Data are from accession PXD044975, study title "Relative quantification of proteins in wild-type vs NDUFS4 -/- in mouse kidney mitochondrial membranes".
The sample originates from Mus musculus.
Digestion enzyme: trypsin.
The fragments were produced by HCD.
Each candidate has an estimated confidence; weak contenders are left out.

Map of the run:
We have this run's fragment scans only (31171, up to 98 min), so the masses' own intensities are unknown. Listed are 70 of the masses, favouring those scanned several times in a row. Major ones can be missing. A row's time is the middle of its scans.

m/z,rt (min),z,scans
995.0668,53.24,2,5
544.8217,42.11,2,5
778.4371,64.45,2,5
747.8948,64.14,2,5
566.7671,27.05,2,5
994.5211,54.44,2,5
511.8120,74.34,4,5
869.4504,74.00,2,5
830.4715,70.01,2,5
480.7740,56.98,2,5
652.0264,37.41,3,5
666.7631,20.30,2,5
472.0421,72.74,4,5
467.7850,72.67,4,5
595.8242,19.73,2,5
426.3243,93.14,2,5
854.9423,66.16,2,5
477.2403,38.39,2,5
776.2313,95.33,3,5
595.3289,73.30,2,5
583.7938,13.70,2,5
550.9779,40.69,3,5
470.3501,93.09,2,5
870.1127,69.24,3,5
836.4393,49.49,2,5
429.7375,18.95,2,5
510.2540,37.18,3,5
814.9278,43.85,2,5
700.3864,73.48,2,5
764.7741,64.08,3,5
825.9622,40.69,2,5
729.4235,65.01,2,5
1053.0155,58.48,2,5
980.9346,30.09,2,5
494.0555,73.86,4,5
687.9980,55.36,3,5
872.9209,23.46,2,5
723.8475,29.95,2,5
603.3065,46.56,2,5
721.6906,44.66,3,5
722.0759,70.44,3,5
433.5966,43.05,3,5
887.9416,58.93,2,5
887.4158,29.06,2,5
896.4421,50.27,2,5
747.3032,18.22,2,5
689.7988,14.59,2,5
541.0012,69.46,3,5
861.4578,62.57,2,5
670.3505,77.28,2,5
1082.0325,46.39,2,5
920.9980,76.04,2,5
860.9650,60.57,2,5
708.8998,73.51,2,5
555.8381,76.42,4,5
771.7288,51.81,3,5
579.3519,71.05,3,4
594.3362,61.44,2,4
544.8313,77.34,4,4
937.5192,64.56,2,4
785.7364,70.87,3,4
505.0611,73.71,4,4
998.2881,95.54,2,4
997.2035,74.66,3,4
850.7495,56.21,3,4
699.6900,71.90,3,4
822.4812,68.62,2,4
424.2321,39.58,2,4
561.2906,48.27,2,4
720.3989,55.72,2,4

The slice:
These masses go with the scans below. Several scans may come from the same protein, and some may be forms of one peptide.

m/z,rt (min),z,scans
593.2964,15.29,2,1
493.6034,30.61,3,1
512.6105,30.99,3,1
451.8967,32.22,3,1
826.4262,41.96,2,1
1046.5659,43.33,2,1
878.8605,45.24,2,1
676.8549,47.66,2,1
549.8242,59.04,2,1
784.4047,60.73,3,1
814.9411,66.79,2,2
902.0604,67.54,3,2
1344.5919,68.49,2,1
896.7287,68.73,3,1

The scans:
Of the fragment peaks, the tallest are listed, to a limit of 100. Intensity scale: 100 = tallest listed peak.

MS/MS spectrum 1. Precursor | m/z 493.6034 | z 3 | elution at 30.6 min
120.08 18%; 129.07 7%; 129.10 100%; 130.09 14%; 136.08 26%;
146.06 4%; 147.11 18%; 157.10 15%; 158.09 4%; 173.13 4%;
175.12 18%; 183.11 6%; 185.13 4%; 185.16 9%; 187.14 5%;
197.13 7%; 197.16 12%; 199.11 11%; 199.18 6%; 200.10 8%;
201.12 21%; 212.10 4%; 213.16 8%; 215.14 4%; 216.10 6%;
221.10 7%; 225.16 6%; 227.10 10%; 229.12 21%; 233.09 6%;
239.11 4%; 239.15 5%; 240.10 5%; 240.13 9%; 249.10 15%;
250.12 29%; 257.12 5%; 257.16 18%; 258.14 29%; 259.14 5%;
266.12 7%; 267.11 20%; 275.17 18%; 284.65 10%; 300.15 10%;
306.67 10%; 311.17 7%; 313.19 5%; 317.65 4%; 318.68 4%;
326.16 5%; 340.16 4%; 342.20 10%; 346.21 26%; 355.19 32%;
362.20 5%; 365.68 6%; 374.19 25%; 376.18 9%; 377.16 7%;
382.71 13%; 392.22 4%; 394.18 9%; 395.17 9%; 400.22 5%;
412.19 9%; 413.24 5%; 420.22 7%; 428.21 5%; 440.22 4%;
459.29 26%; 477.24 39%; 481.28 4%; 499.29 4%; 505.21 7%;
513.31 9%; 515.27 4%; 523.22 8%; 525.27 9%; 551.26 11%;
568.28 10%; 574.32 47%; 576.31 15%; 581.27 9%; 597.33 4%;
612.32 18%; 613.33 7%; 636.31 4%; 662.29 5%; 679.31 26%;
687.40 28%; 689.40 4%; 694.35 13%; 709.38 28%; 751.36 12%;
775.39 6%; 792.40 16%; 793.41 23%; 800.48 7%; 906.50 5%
Peak annotations:
147.11 → y1
275.17 → y2
346.21 → y3
459.29 → y4
574.32 → y5
687.40 → y6
800.48 → y7
597.33 → y10^2
157.10 → b2
212.10 → b4^2
551.26 → b5
679.31 → b6
340.16 → b6^2
792.40 → b7
130.09 → y1-NH3
257.16 → y2-H2O
662.29 → b6-NH3
129.10 → a2
258.14 → a3
300.15 → internal DLA
313.19 → internal LAQ
342.20 → internal LLD
377.16 → internal EHQ-H2O
394.18 → internal HQQ
395.17 → internal EHQ
413.24 → internal LDLA
428.21 → internal DLAQ
523.22 → internal EHQQ
First choice: GVEHQQLLDLAQK
P(correct): 99%
Close rivals: n/a
Source protein: Cytochrome b-c1 complex subunit 1, mitochondrial (Uqcrc1, Q9CZ13)

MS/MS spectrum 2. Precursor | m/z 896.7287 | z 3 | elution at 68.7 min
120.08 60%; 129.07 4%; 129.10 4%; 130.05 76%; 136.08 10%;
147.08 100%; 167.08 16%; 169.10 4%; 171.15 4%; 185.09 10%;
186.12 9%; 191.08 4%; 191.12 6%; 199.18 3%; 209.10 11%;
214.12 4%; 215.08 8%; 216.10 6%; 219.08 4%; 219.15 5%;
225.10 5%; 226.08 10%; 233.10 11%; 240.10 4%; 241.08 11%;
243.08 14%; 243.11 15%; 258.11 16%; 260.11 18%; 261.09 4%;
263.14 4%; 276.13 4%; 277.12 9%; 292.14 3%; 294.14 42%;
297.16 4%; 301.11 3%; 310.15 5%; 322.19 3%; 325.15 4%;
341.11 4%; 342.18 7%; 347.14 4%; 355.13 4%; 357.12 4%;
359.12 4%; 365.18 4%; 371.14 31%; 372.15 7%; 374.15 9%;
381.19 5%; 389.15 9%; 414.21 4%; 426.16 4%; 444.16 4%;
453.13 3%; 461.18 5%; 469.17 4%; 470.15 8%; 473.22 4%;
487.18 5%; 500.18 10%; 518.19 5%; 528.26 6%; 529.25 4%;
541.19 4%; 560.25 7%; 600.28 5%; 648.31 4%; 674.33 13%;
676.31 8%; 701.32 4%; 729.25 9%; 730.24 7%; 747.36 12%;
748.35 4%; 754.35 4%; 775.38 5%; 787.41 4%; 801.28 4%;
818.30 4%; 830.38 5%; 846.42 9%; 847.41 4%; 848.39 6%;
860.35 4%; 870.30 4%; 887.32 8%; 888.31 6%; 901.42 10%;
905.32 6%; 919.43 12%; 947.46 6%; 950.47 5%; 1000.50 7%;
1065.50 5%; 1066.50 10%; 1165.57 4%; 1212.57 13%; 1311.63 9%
Peak annotations:
147.08 → y1
294.14 → y2
365.18 → y3
674.33 → y6
787.41 → y7
950.47 → y8
1065.50 → y9
1212.57 → y10
1311.63 → y11
261.09 → b2
389.15 → b3
518.19 → b4
818.30 → b7
905.32 → b8
129.07 → y1-H2O
130.05 → y1-NH3
276.13 → y2-H2O
277.12 → y2-NH3
754.35 → y13-NH3^2
243.08 → b2-H2O
371.14 → b3-H2O
500.18 → b4-H2O
729.25 → b6-H2O
730.24 → b6-NH3
801.28 → b7-NH3
887.32 → b8-H2O
888.31 → b8-NH3
233.10 → a2
186.12 → internal NV-CO
191.08 → internal SM-CO
209.10 → internal HA
214.12 → internal NV
219.08 → internal SM
240.10 → internal QE-H2O
243.11 → internal QN
258.11 → internal QE
260.11 → internal MQ
292.14 → internal HAT-H2O
301.11 → internal NDA
310.15 → internal HAT
322.19 → internal LHA
341.11 → internal END-H2O
342.18 → internal QNV
347.14 → internal SMQ
359.12 → internal END
372.15 → internal QEN
374.15 → internal MQN
381.19 → internal HATA
414.21 → internal YLH
426.16 → internal FDY
461.18 → internal SMQN
473.22 → internal MQNV
487.18 → internal QEND
120.08 → Imm-F
136.08 → Imm-Y
First choice: EMQENDASMQNVVFDYLHATAFQ
P(correct): 99%
Close rivals: n/a
Source protein: Cytochrome b-c1 complex subunit 1, mitochondrial (Uqcrc1, Q9CZ13)

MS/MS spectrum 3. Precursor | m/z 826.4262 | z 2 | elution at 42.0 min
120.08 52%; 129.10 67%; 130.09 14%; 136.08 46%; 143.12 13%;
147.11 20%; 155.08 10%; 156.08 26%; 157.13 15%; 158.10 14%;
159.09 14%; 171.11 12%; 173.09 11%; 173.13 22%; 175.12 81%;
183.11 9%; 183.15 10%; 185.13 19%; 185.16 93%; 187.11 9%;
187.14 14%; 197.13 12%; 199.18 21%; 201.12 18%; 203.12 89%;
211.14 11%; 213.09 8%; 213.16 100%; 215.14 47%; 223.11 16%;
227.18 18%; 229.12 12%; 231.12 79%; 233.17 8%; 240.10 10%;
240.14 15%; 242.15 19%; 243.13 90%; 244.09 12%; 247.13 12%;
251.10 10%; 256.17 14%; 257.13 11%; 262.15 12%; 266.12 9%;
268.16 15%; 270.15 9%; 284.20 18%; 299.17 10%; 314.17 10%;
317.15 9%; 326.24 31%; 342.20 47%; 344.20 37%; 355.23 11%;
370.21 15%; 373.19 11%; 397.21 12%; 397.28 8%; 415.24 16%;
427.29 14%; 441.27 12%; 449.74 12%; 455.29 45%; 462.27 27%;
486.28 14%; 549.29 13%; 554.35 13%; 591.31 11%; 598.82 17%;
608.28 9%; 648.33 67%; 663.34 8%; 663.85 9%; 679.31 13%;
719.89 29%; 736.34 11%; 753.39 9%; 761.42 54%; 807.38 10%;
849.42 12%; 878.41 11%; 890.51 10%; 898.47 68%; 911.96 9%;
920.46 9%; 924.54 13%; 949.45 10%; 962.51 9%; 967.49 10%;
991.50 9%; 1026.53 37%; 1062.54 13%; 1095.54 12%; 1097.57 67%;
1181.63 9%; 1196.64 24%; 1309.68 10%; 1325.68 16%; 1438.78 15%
Peak annotations:
247.13 → y2
753.39 → y6
1095.54 → y10
231.12 → b2
344.20 → b3
415.24 → b4
486.28 → b5
229.12 → y2-H2O
342.20 → y3-H2O
203.12 → a2
First choice: MVLAAAGGVEHQQLLD
P(correct): 70%
Close rivals: n/a
Source protein: Cytochrome b-c1 complex subunit 1, mitochondrial (Uqcrc1, Q9CZ13), if the peptide is right

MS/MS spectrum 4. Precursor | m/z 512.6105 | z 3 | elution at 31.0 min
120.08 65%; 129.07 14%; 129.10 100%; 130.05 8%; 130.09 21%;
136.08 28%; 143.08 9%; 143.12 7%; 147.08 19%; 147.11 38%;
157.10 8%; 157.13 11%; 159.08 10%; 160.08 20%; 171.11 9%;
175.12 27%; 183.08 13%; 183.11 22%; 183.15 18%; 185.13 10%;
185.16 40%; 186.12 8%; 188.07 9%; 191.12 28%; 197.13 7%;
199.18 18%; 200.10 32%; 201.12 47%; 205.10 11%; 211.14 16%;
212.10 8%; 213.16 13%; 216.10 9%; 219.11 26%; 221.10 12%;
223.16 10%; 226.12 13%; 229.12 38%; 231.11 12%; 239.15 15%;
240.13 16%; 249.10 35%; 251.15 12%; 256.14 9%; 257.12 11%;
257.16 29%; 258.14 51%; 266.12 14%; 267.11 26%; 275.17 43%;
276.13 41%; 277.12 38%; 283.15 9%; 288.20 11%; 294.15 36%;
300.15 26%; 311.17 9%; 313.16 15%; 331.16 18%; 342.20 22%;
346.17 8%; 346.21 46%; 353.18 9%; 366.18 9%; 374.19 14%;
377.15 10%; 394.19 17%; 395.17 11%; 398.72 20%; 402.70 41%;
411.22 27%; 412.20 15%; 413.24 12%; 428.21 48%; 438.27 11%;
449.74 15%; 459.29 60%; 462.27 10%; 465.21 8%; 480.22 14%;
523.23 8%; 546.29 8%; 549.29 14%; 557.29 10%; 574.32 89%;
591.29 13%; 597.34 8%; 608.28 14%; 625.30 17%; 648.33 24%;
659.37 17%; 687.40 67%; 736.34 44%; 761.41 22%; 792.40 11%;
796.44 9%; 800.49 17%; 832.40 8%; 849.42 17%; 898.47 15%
Compared with scan 1, this peptide measures about 57.02 Da heavier. The peaks in common include scan 1's y1, y2, y3, y4, y5, y6, y7 and y10^2. Moved by the same mass: scan 1's b5 to 608.28 (b6 here), b6 to 736.34 (b7 here), b7 to 849.42 (b8 here).
Peak annotations:
147.11 → y1
275.17 → y2
346.21 → y3
459.29 → y4
574.32 → y5
687.40 → y6
800.49 → y7
597.34 → y10^2
480.22 → b5
608.28 → b6
736.34 → b7
849.42 → b8
129.10 → y1-H2O
130.09 → y1-NH3
257.16 → y2-H2O
258.14 → y2-NH3
557.29 → y5-NH3
186.12 → a3
300.15 → internal DLA
342.20 → internal LLD
366.18 → internal VEH
377.15 → internal EHQ-H2O
394.19 → internal HQQ
395.17 → internal EHQ
413.24 → internal LDLA
428.21 → internal DLAQ
First choice: GGVEHQQLLDLAQK
P(correct): 99%
Close rivals: n/a
Source protein: Cytochrome b-c1 complex subunit 1, mitochondrial (Uqcrc1, Q9CZ13)

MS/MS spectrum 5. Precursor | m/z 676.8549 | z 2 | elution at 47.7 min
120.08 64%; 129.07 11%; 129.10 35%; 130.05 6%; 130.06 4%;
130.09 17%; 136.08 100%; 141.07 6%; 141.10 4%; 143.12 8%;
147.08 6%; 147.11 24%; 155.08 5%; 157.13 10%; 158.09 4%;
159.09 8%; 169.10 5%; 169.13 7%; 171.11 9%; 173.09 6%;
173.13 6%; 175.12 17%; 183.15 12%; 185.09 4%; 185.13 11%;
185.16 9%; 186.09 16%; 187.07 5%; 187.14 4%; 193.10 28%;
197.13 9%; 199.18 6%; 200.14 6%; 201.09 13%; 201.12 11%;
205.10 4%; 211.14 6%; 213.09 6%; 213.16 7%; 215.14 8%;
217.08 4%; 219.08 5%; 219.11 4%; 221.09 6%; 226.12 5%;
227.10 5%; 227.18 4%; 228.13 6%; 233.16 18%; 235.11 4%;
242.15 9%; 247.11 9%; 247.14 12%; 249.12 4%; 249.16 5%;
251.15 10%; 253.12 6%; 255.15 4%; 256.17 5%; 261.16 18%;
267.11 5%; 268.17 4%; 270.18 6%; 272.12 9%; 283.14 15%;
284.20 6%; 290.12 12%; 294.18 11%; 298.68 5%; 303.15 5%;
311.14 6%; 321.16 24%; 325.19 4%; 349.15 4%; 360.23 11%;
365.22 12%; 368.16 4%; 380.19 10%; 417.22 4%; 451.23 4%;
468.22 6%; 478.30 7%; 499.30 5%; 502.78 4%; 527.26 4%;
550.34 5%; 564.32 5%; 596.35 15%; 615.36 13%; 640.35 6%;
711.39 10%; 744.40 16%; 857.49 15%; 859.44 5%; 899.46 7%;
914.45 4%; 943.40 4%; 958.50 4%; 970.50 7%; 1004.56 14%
Peak annotations:
147.11 → y1
294.18 → y2
365.22 → y3
478.30 → y4
615.36 → y5
744.40 → y6
857.49 → y7
1004.56 → y8
502.78 → y8^2
129.07 → b2
186.09 → b3
349.15 → b4
129.10 → y1-H2O
130.09 → y1-NH3
158.09 → a3
321.16 → a4
380.19 → internal LEH
527.26 → internal FLEH
120.08 → Imm-F
136.08 → Imm-Y
First choice: GAGYFLEHLAFK
P(correct): 99%
Close rivals: n/a
Source protein: Cytochrome b-c1 complex subunit 1, mitochondrial (Uqcrc1, Q9CZ13)

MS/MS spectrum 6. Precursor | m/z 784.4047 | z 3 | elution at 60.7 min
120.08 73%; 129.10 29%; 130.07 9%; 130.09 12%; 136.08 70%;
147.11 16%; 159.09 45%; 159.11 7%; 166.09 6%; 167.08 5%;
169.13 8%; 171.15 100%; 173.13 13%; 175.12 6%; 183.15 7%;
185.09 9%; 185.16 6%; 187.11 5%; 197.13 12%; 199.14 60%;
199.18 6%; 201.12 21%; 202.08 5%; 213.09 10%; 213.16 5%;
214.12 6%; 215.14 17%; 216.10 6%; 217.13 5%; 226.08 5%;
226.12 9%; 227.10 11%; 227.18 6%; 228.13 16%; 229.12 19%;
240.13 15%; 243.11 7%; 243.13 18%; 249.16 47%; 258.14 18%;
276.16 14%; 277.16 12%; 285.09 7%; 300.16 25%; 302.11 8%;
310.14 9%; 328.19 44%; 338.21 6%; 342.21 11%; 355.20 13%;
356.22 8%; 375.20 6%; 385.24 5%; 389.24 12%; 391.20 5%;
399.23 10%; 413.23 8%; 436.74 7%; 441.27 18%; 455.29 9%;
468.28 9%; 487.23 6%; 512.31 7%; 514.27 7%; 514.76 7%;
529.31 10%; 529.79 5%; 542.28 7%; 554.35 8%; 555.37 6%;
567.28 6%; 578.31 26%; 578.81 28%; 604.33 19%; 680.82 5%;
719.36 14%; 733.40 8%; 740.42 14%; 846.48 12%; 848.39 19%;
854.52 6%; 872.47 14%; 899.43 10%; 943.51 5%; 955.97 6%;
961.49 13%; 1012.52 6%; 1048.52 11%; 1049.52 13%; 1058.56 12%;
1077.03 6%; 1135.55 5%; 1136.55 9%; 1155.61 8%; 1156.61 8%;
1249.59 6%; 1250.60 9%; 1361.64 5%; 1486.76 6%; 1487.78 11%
Peak annotations:
147.11 → y1
276.16 → y2
389.24 → y3
604.33 → y5
719.36 → y6
848.39 → y7
961.49 → y8
1048.52 → y9
1135.55 → y10
1249.59 → y11
899.43 → y16^2
955.97 → y17^2
1012.52 → y18^2
1077.03 → y19^2
199.14 → b2
328.19 → b3
441.27 → b4
554.35 → b5
129.10 → y1-H2O
130.09 → y1-NH3
258.14 → y2-H2O
1486.76 → b14-NH3
171.15 → a2
338.21 → internal ELL-H2O
342.21 → internal VEL
356.22 → internal ELL
455.29 → internal VELL
1049.52 → y9 iso1
1250.60 → y11 iso1
First choice: VVELLADIVQNSSLEDSQIEK, carrying a sodium ion in place of a proton (+21.982 Da) at an undetermined site
P(correct): 90%
Close rivals: n/a
Source protein: Cytochrome b-c1 complex subunit 1, mitochondrial (Uqcrc1, Q9CZ13)

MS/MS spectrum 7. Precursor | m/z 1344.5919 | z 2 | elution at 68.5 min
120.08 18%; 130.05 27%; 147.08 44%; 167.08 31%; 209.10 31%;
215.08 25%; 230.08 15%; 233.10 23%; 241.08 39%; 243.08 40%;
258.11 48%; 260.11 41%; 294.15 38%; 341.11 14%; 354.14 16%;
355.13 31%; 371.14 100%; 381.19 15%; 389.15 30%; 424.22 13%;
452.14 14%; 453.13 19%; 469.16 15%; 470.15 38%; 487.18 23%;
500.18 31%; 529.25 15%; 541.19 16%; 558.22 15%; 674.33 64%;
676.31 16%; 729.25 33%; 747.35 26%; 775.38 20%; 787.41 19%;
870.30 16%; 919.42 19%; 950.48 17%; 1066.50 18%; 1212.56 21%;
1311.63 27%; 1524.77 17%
The same neutral mass as scan 2, in a different charge state and at about the same time. The peaks in common include scan 2's b3, y1, y2, y6, y7, y8, y10 and y11.
Peak annotations:
147.08 → y1
294.15 → y2
674.33 → y6
787.41 → y7
950.48 → y8
1212.56 → y10
1311.63 → y11
1524.77 → y13
389.15 → b3
130.05 → y1-NH3
243.08 → b2-H2O
371.14 → b3-H2O
500.18 → b4-H2O
729.25 → b6-H2O
233.10 → a2
209.10 → internal HA
230.08 → internal ND
258.11 → internal QE
260.11 → internal MQ
381.19 → internal HATA
487.18 → internal QEND
120.08 → Imm-F
First choice: EMQENDASMQNVVFDYLHATAFQ
P(correct): 90%
Close rivals: n/a
Source protein: Cytochrome b-c1 complex subunit 1, mitochondrial (Uqcrc1, Q9CZ13)

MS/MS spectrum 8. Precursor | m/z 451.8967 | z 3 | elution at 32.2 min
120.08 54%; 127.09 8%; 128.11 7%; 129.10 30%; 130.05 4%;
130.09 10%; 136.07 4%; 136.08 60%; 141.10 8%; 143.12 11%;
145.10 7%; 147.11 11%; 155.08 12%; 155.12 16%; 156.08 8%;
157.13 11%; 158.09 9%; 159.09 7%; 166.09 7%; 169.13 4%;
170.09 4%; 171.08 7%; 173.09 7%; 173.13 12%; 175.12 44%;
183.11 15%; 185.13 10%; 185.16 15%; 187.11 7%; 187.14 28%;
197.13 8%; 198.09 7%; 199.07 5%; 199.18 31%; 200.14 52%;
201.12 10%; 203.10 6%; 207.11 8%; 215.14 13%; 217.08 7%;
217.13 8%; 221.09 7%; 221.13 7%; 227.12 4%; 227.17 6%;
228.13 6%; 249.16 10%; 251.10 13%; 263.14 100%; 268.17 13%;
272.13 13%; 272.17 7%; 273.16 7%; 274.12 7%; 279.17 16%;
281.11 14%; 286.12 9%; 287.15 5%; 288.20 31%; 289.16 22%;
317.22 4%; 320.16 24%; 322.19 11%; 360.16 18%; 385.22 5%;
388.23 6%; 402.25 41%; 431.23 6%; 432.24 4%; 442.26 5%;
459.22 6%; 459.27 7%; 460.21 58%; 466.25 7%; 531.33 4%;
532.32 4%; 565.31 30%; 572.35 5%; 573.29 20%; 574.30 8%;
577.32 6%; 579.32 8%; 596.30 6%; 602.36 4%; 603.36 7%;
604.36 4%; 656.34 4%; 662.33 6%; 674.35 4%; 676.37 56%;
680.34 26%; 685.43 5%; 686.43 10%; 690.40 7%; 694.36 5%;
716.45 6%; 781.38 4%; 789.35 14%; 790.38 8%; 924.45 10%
Peak annotations:
175.12 → y1
289.16 → y2
402.25 → y3
565.31 → y4
680.34 → y5
781.38 → y6
460.21 → b4
287.15 → b5^2
674.35 → b6
158.09 → y1-NH3
272.13 → y2-NH3
385.22 → y3-NH3
662.33 → y5-H2O
227.12 → b2-NH3
656.34 → b6-H2O
136.08 → Imm-Y
First choice: SRTDLTDYLNR
P(correct): 99%
Close rivals: n/a
Source protein: Cytochrome b-c1 complex subunit 1, mitochondrial (Uqcrc1, Q9CZ13)

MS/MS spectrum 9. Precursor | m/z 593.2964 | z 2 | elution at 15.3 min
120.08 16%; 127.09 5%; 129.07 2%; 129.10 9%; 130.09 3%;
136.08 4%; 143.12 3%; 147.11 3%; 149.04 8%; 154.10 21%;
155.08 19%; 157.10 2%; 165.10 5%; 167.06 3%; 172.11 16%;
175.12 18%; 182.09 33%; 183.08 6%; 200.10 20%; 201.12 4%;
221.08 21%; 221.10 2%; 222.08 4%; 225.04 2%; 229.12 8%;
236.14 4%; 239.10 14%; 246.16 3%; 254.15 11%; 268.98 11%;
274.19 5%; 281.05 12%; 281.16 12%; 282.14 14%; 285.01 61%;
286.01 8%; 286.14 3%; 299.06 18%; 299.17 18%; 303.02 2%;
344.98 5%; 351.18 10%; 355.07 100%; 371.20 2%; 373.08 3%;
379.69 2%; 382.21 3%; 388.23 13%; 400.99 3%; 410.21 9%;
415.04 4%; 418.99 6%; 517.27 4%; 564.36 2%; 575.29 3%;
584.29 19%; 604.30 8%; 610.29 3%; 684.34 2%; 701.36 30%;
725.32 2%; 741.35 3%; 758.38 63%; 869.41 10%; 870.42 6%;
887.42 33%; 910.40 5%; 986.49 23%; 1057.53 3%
Peak annotations:
175.12 → y1
274.19 → y2
388.23 → y3
517.27 → y4
604.30 → y5
701.36 → y6
351.18 → y6^2
758.38 → y7
379.69 → y7^2
887.42 → y8
986.49 → y9
1057.53 → y10
200.10 → b2
299.17 → b3
371.20 → y3-NH3
741.35 → y7-NH3
869.41 → y8-H2O
182.09 → b2-H2O
183.08 → b2-NH3
281.16 → b3-H2O
282.14 → b3-NH3
410.21 → b4-H2O
172.11 → a2
584.29 → precursor-H2O^2
127.09 → internal GP-CO
155.08 → internal GP
201.12 → internal VE-CO
229.12 → internal VE
286.14 → internal VEG
First choice: QAVEGPSENVR
P(correct): 99%
Close rivals: n/a
Source protein: Cytochrome b-c1 complex subunit 1, mitochondrial (Uqcrc1, Q9CZ13)

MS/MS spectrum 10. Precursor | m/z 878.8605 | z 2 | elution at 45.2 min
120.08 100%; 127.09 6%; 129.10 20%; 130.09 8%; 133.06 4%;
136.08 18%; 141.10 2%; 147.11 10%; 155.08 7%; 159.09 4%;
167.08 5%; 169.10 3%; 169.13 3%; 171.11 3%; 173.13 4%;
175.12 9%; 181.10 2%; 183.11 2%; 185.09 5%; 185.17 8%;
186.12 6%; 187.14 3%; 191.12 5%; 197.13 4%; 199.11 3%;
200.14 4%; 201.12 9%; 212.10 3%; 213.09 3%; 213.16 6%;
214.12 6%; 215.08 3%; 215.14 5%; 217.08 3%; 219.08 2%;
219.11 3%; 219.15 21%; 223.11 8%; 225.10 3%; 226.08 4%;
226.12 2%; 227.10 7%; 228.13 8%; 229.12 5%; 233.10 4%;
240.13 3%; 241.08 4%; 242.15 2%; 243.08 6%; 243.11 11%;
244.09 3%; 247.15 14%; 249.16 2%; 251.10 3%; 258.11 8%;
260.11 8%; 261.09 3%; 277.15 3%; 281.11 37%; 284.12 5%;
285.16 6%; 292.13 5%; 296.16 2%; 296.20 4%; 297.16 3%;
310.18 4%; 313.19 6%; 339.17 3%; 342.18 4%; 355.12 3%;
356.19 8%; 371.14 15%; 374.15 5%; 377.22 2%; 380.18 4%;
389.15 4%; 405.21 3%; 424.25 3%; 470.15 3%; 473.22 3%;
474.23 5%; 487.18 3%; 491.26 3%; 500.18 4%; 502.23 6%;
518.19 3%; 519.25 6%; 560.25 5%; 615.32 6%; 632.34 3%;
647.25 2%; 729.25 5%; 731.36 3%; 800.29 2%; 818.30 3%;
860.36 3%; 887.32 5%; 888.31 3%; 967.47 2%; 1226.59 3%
Relative to scan 2, the neutral mass is about 931.46 Da lighter. The peaks in common include scan 2's b2, b3, b4 and b7. Moved by the same mass: that scan's y10 to 281.11 (y2 here), y11 to 380.18 (y3 here).
Peak annotations:
281.11 → y2
380.18 → y3
261.09 → b2
389.15 → b3
518.19 → b4
818.30 → b7
243.08 → b2-H2O
371.14 → b3-H2O
500.18 → b4-H2O
729.25 → b6-H2O
800.29 → b7-H2O
887.32 → b8-H2O
888.31 → b8-NH3
233.10 → a2
313.19 → internal NVV
342.18 → internal QNV
374.15 → internal MQN
473.22 → internal MQNV
487.18 → internal QEND
120.08 → Imm-F
First choice: EMQENDASMQNVVFD
P(correct): 85%
Close rivals: n/a
Source protein: Cytochrome b-c1 complex subunit 1, mitochondrial (Uqcrc1, Q9CZ13)

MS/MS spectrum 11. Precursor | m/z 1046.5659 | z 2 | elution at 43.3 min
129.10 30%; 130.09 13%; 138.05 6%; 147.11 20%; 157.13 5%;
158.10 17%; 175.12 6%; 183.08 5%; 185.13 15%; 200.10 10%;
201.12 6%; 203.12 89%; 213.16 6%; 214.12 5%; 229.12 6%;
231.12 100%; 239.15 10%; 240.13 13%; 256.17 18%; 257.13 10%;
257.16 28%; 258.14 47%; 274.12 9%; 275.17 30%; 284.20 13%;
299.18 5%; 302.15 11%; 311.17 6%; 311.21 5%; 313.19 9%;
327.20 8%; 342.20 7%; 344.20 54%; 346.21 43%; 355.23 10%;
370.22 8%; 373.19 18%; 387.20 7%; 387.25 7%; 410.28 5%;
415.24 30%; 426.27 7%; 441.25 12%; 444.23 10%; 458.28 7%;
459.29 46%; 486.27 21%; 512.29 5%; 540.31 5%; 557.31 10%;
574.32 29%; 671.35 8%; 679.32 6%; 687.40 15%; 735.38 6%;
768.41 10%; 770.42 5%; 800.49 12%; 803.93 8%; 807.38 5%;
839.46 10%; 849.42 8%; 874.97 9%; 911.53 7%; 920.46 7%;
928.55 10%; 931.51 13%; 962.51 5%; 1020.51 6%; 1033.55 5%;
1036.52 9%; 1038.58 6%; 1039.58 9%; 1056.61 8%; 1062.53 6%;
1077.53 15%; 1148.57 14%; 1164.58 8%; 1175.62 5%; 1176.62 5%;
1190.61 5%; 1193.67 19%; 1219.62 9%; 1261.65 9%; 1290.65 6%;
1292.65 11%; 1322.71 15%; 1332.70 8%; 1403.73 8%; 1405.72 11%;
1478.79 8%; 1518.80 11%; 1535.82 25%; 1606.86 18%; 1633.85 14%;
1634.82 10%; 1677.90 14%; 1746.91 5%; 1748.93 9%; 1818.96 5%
Relative to scan 4, this peptide measures about 556.31 Da heavier. Recurring here: scan 4's y1, y2, y3, y4, y5, y6 and y7. Shifted by that mass: scan 4's b5 to 1036.52 (b11 here), b6 to 1164.58 (b12 here), b7 to 1292.65 (b13 here), b8 to 1405.72 (b14 here).
Peak annotations:
147.11 → y1
275.17 → y2
346.21 → y3
459.29 → y4
574.32 → y5
687.40 → y6
800.49 → y7
928.55 → y8
1056.61 → y9
1193.67 → y10
1322.71 → y11
1478.79 → y13
1535.82 → y14
768.41 → y14^2
1606.86 → y15
803.93 → y15^2
1677.90 → y16
839.46 → y16^2
1748.93 → y17
874.97 → y17^2
931.51 → y18^2
231.12 → b2
344.20 → b3
415.24 → b4
486.27 → b5
557.31 → b6
671.35 → b8
770.42 → b9
1036.52 → b11
1164.58 → b12
1292.65 → b13
1405.72 → b14
1518.80 → b15
1633.85 → b16
1746.91 → b17
129.10 → y1-H2O
130.09 → y1-NH3
257.16 → y2-H2O
258.14 → y2-NH3
911.53 → y8-NH3
1039.58 → y9-NH3
203.12 → a2
458.28 → a5
157.13 → internal LA-CO
185.13 → internal LA
200.10 → internal AQ
201.12 → internal VE-CO
213.16 → internal VL
214.12 → internal AAA
229.12 → internal VE
256.17 → internal LAA
284.20 → internal VLA
313.19 → internal LAQ
327.20 → internal LAAA
342.20 → internal LLD
355.23 → internal QLL
First choice: MVLAAAGGVEHQQLLDLAQK
P(correct): 99%
Close rivals: n/a
Source protein: Cytochrome b-c1 complex subunit 1, mitochondrial (Uqcrc1, Q9CZ13)

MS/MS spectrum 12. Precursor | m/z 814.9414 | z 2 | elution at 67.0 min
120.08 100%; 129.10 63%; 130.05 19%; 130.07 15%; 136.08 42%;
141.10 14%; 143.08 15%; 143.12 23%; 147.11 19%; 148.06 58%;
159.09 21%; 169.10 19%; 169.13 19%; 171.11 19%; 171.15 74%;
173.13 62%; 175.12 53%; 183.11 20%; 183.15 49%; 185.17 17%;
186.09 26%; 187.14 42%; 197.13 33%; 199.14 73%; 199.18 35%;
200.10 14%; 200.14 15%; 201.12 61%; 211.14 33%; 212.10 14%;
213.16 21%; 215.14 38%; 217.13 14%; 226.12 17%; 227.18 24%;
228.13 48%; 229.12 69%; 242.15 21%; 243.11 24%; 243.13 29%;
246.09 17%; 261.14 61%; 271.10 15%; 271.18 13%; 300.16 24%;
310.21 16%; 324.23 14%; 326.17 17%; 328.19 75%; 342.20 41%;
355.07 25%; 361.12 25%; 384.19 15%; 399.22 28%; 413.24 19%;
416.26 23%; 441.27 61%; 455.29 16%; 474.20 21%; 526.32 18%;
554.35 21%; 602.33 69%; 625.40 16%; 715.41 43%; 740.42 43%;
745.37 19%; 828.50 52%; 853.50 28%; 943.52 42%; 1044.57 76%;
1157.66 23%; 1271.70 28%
Relative to scan 6, this peptide measures about 722.32 Da lighter. Recurring here: scan 6's b2, b3, b4 and b5.
Peak annotations:
148.06 → y1
261.14 → y2
199.14 → b2
328.19 → b3
441.27 → b4
554.35 → b5
740.42 → b7
853.50 → b8
130.05 → y1-H2O
243.13 → y2-H2O
171.15 → a2
300.16 → internal LAD
342.20 → internal VEL
399.22 → internal ADIV
413.24 → internal LLAD
455.29 → internal VELL
First choice: VVELLADIVQNSSLE
P(correct): 99%
Close rivals: n/a
Source protein: Cytochrome b-c1 complex subunit 1, mitochondrial (Uqcrc1, Q9CZ13)

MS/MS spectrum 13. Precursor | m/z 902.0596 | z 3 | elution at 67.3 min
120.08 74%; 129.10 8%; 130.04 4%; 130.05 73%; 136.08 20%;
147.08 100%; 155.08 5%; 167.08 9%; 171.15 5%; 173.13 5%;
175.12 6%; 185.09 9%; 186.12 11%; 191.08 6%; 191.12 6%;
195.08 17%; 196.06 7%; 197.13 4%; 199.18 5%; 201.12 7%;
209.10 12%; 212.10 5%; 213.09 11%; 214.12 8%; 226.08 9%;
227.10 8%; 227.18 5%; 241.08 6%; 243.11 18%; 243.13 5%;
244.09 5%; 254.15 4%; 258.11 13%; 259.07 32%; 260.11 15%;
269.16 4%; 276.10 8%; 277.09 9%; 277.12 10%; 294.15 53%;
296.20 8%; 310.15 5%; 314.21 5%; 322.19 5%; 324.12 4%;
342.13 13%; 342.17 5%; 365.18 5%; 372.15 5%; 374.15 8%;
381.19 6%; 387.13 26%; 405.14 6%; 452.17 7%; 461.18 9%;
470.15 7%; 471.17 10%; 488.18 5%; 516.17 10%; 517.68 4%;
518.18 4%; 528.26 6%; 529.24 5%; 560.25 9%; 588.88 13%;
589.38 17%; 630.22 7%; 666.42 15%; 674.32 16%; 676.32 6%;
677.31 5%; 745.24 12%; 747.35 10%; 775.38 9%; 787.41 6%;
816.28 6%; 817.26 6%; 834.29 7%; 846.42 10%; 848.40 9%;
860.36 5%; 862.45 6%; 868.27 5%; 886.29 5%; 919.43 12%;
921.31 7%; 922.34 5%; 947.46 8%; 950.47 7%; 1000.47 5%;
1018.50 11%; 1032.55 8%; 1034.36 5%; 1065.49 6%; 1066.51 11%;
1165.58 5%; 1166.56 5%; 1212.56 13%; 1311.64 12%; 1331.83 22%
Compared with scan 7, the neutral mass is about 15.99 Da heavier. Shared peaks include that scan's y1, y2, y6, y7, y8, y10 and y11. Shifted by that mass: that scan's b3 to 405.14.
Peak annotations:
147.08 → y1
294.15 → y2
365.18 → y3
674.32 → y6
787.41 → y7
950.47 → y8
1065.49 → y9
1212.56 → y10
1311.64 → y11
277.09 → b2
405.14 → b3
834.29 → b7
921.31 → b8
130.05 → y1-NH3
277.12 → y2-NH3
213.09 → b2-CH4SO
259.07 → b2-H2O
387.13 → b3-H2O
516.17 → b4-H2O
630.22 → b5-H2O
745.24 → b6-H2O
816.28 → b7-H2O
817.26 → b7-NH3
1034.36 → b9-H2O
186.12 → internal NV-CO
209.10 → internal HA
214.12 → internal NV
226.08 → internal EN-H2O
243.11 → internal QN
244.09 → internal EN
258.11 → internal QE
260.11 → internal MQ
276.10 → internal M[Oxidation]Q
310.15 → internal HAT
322.19 → internal LHA
342.17 → internal QNV
372.15 → internal QEN
374.15 → internal MQN
381.19 → internal HATA
529.24 → internal DYLH
120.08 → Imm-F
136.08 → Imm-Y
First choice: EM[Oxidation]QENDASMQNVVFDYLHATAFQ
P(correct): 99%
Close rivals: n/a
Source protein: Cytochrome b-c1 complex subunit 1, mitochondrial (Uqcrc1, Q9CZ13)

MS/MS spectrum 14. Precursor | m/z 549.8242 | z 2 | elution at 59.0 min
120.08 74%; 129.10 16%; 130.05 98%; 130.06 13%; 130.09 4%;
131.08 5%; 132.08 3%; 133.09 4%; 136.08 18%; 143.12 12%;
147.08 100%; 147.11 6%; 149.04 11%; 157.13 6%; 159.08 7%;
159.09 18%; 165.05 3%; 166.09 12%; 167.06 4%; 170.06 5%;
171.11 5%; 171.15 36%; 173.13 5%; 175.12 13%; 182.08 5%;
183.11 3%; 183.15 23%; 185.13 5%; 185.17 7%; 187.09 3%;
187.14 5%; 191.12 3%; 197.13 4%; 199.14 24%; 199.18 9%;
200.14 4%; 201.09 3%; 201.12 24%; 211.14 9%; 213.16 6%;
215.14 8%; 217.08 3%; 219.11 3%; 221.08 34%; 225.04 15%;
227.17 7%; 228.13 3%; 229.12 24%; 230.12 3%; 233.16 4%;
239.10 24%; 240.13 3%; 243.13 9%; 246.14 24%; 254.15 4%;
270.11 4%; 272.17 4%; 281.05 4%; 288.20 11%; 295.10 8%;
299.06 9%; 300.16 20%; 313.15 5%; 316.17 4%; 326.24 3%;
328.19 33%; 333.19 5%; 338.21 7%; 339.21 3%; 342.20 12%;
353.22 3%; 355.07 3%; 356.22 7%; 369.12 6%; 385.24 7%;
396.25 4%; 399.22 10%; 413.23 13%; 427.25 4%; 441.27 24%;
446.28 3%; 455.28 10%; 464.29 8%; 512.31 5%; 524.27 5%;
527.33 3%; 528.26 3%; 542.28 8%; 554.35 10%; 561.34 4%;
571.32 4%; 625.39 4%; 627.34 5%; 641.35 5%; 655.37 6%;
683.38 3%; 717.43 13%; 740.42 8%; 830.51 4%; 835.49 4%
Compared with scan 12, the neutral mass is about 530.23 Da lighter. Recurring here: that scan's b2, b3, b4, b5 and b7.
Peak annotations:
147.08 → y1
246.14 → y2
199.14 → b2
328.19 → b3
441.27 → b4
554.35 → b5
625.39 → b6
740.42 → b7
130.05 → y1-NH3
228.13 → y2-H2O
229.12 → y2-NH3
342.20 → y3-NH3
528.26 → y5-NH3
641.35 → y6-NH3
835.49 → b8-H2O
171.15 → a2
300.16 → internal LAD
338.21 → internal ELL-H2O
356.22 → internal ELL
399.22 → internal ADIV
455.28 → internal VELL
First choice: VVELLADIVQ
P(correct): 99%
Close rivals: n/a
Source protein: Cytochrome b-c1 complex subunit 1, mitochondrial (Uqcrc1, Q9CZ13)

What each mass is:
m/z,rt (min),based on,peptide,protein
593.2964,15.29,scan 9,QAVEGPSENVR,Uqcrc1
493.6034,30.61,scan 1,GVEHQQLLDLAQK,Uqcrc1
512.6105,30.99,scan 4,GGVEHQQLLDLAQK,Uqcrc1
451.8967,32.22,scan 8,SRTDLTDYLNR,Uqcrc1
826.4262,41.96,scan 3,MVLAAAGGVEHQQLLD (uncertain),"Uqcrc1, if the peptide is right"
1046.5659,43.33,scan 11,MVLAAAGGVEHQQLLDLAQK,Uqcrc1
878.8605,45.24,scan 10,EMQENDASMQNVVFD,Uqcrc1
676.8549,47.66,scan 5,GAGYFLEHLAFK,Uqcrc1
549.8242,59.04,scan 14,VVELLADIVQ,Uqcrc1
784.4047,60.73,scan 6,VVELLADIVQNSSLEDSQIEK with a sodium ion in place of a proton (+21.982 Da); the site is not settled,Uqcrc1
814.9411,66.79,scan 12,VVELLADIVQNSSLE,Uqcrc1
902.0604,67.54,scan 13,EM[Oxidation]QENDASMQNVVFDYLHATAFQ,Uqcrc1
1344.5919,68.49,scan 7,EMQENDASMQNVVFDYLHATAFQ,Uqcrc1
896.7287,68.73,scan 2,EMQENDASMQNVVFDYLHATAFQ,Uqcrc1

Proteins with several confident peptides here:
- Scans 1, 2, 4, 5, 6, 7, 8, 9, 10, 11, 12, 13 and 14: 11 peptides of Cytochrome b-c1 complex subunit 1, mitochondrial (Uqcrc1, Q9CZ13). These scans cover residues 88-99, 143-163, 171-193, 199-209, 212-222 and 229-248 of its 480 residues. Scan 3 may belong here too.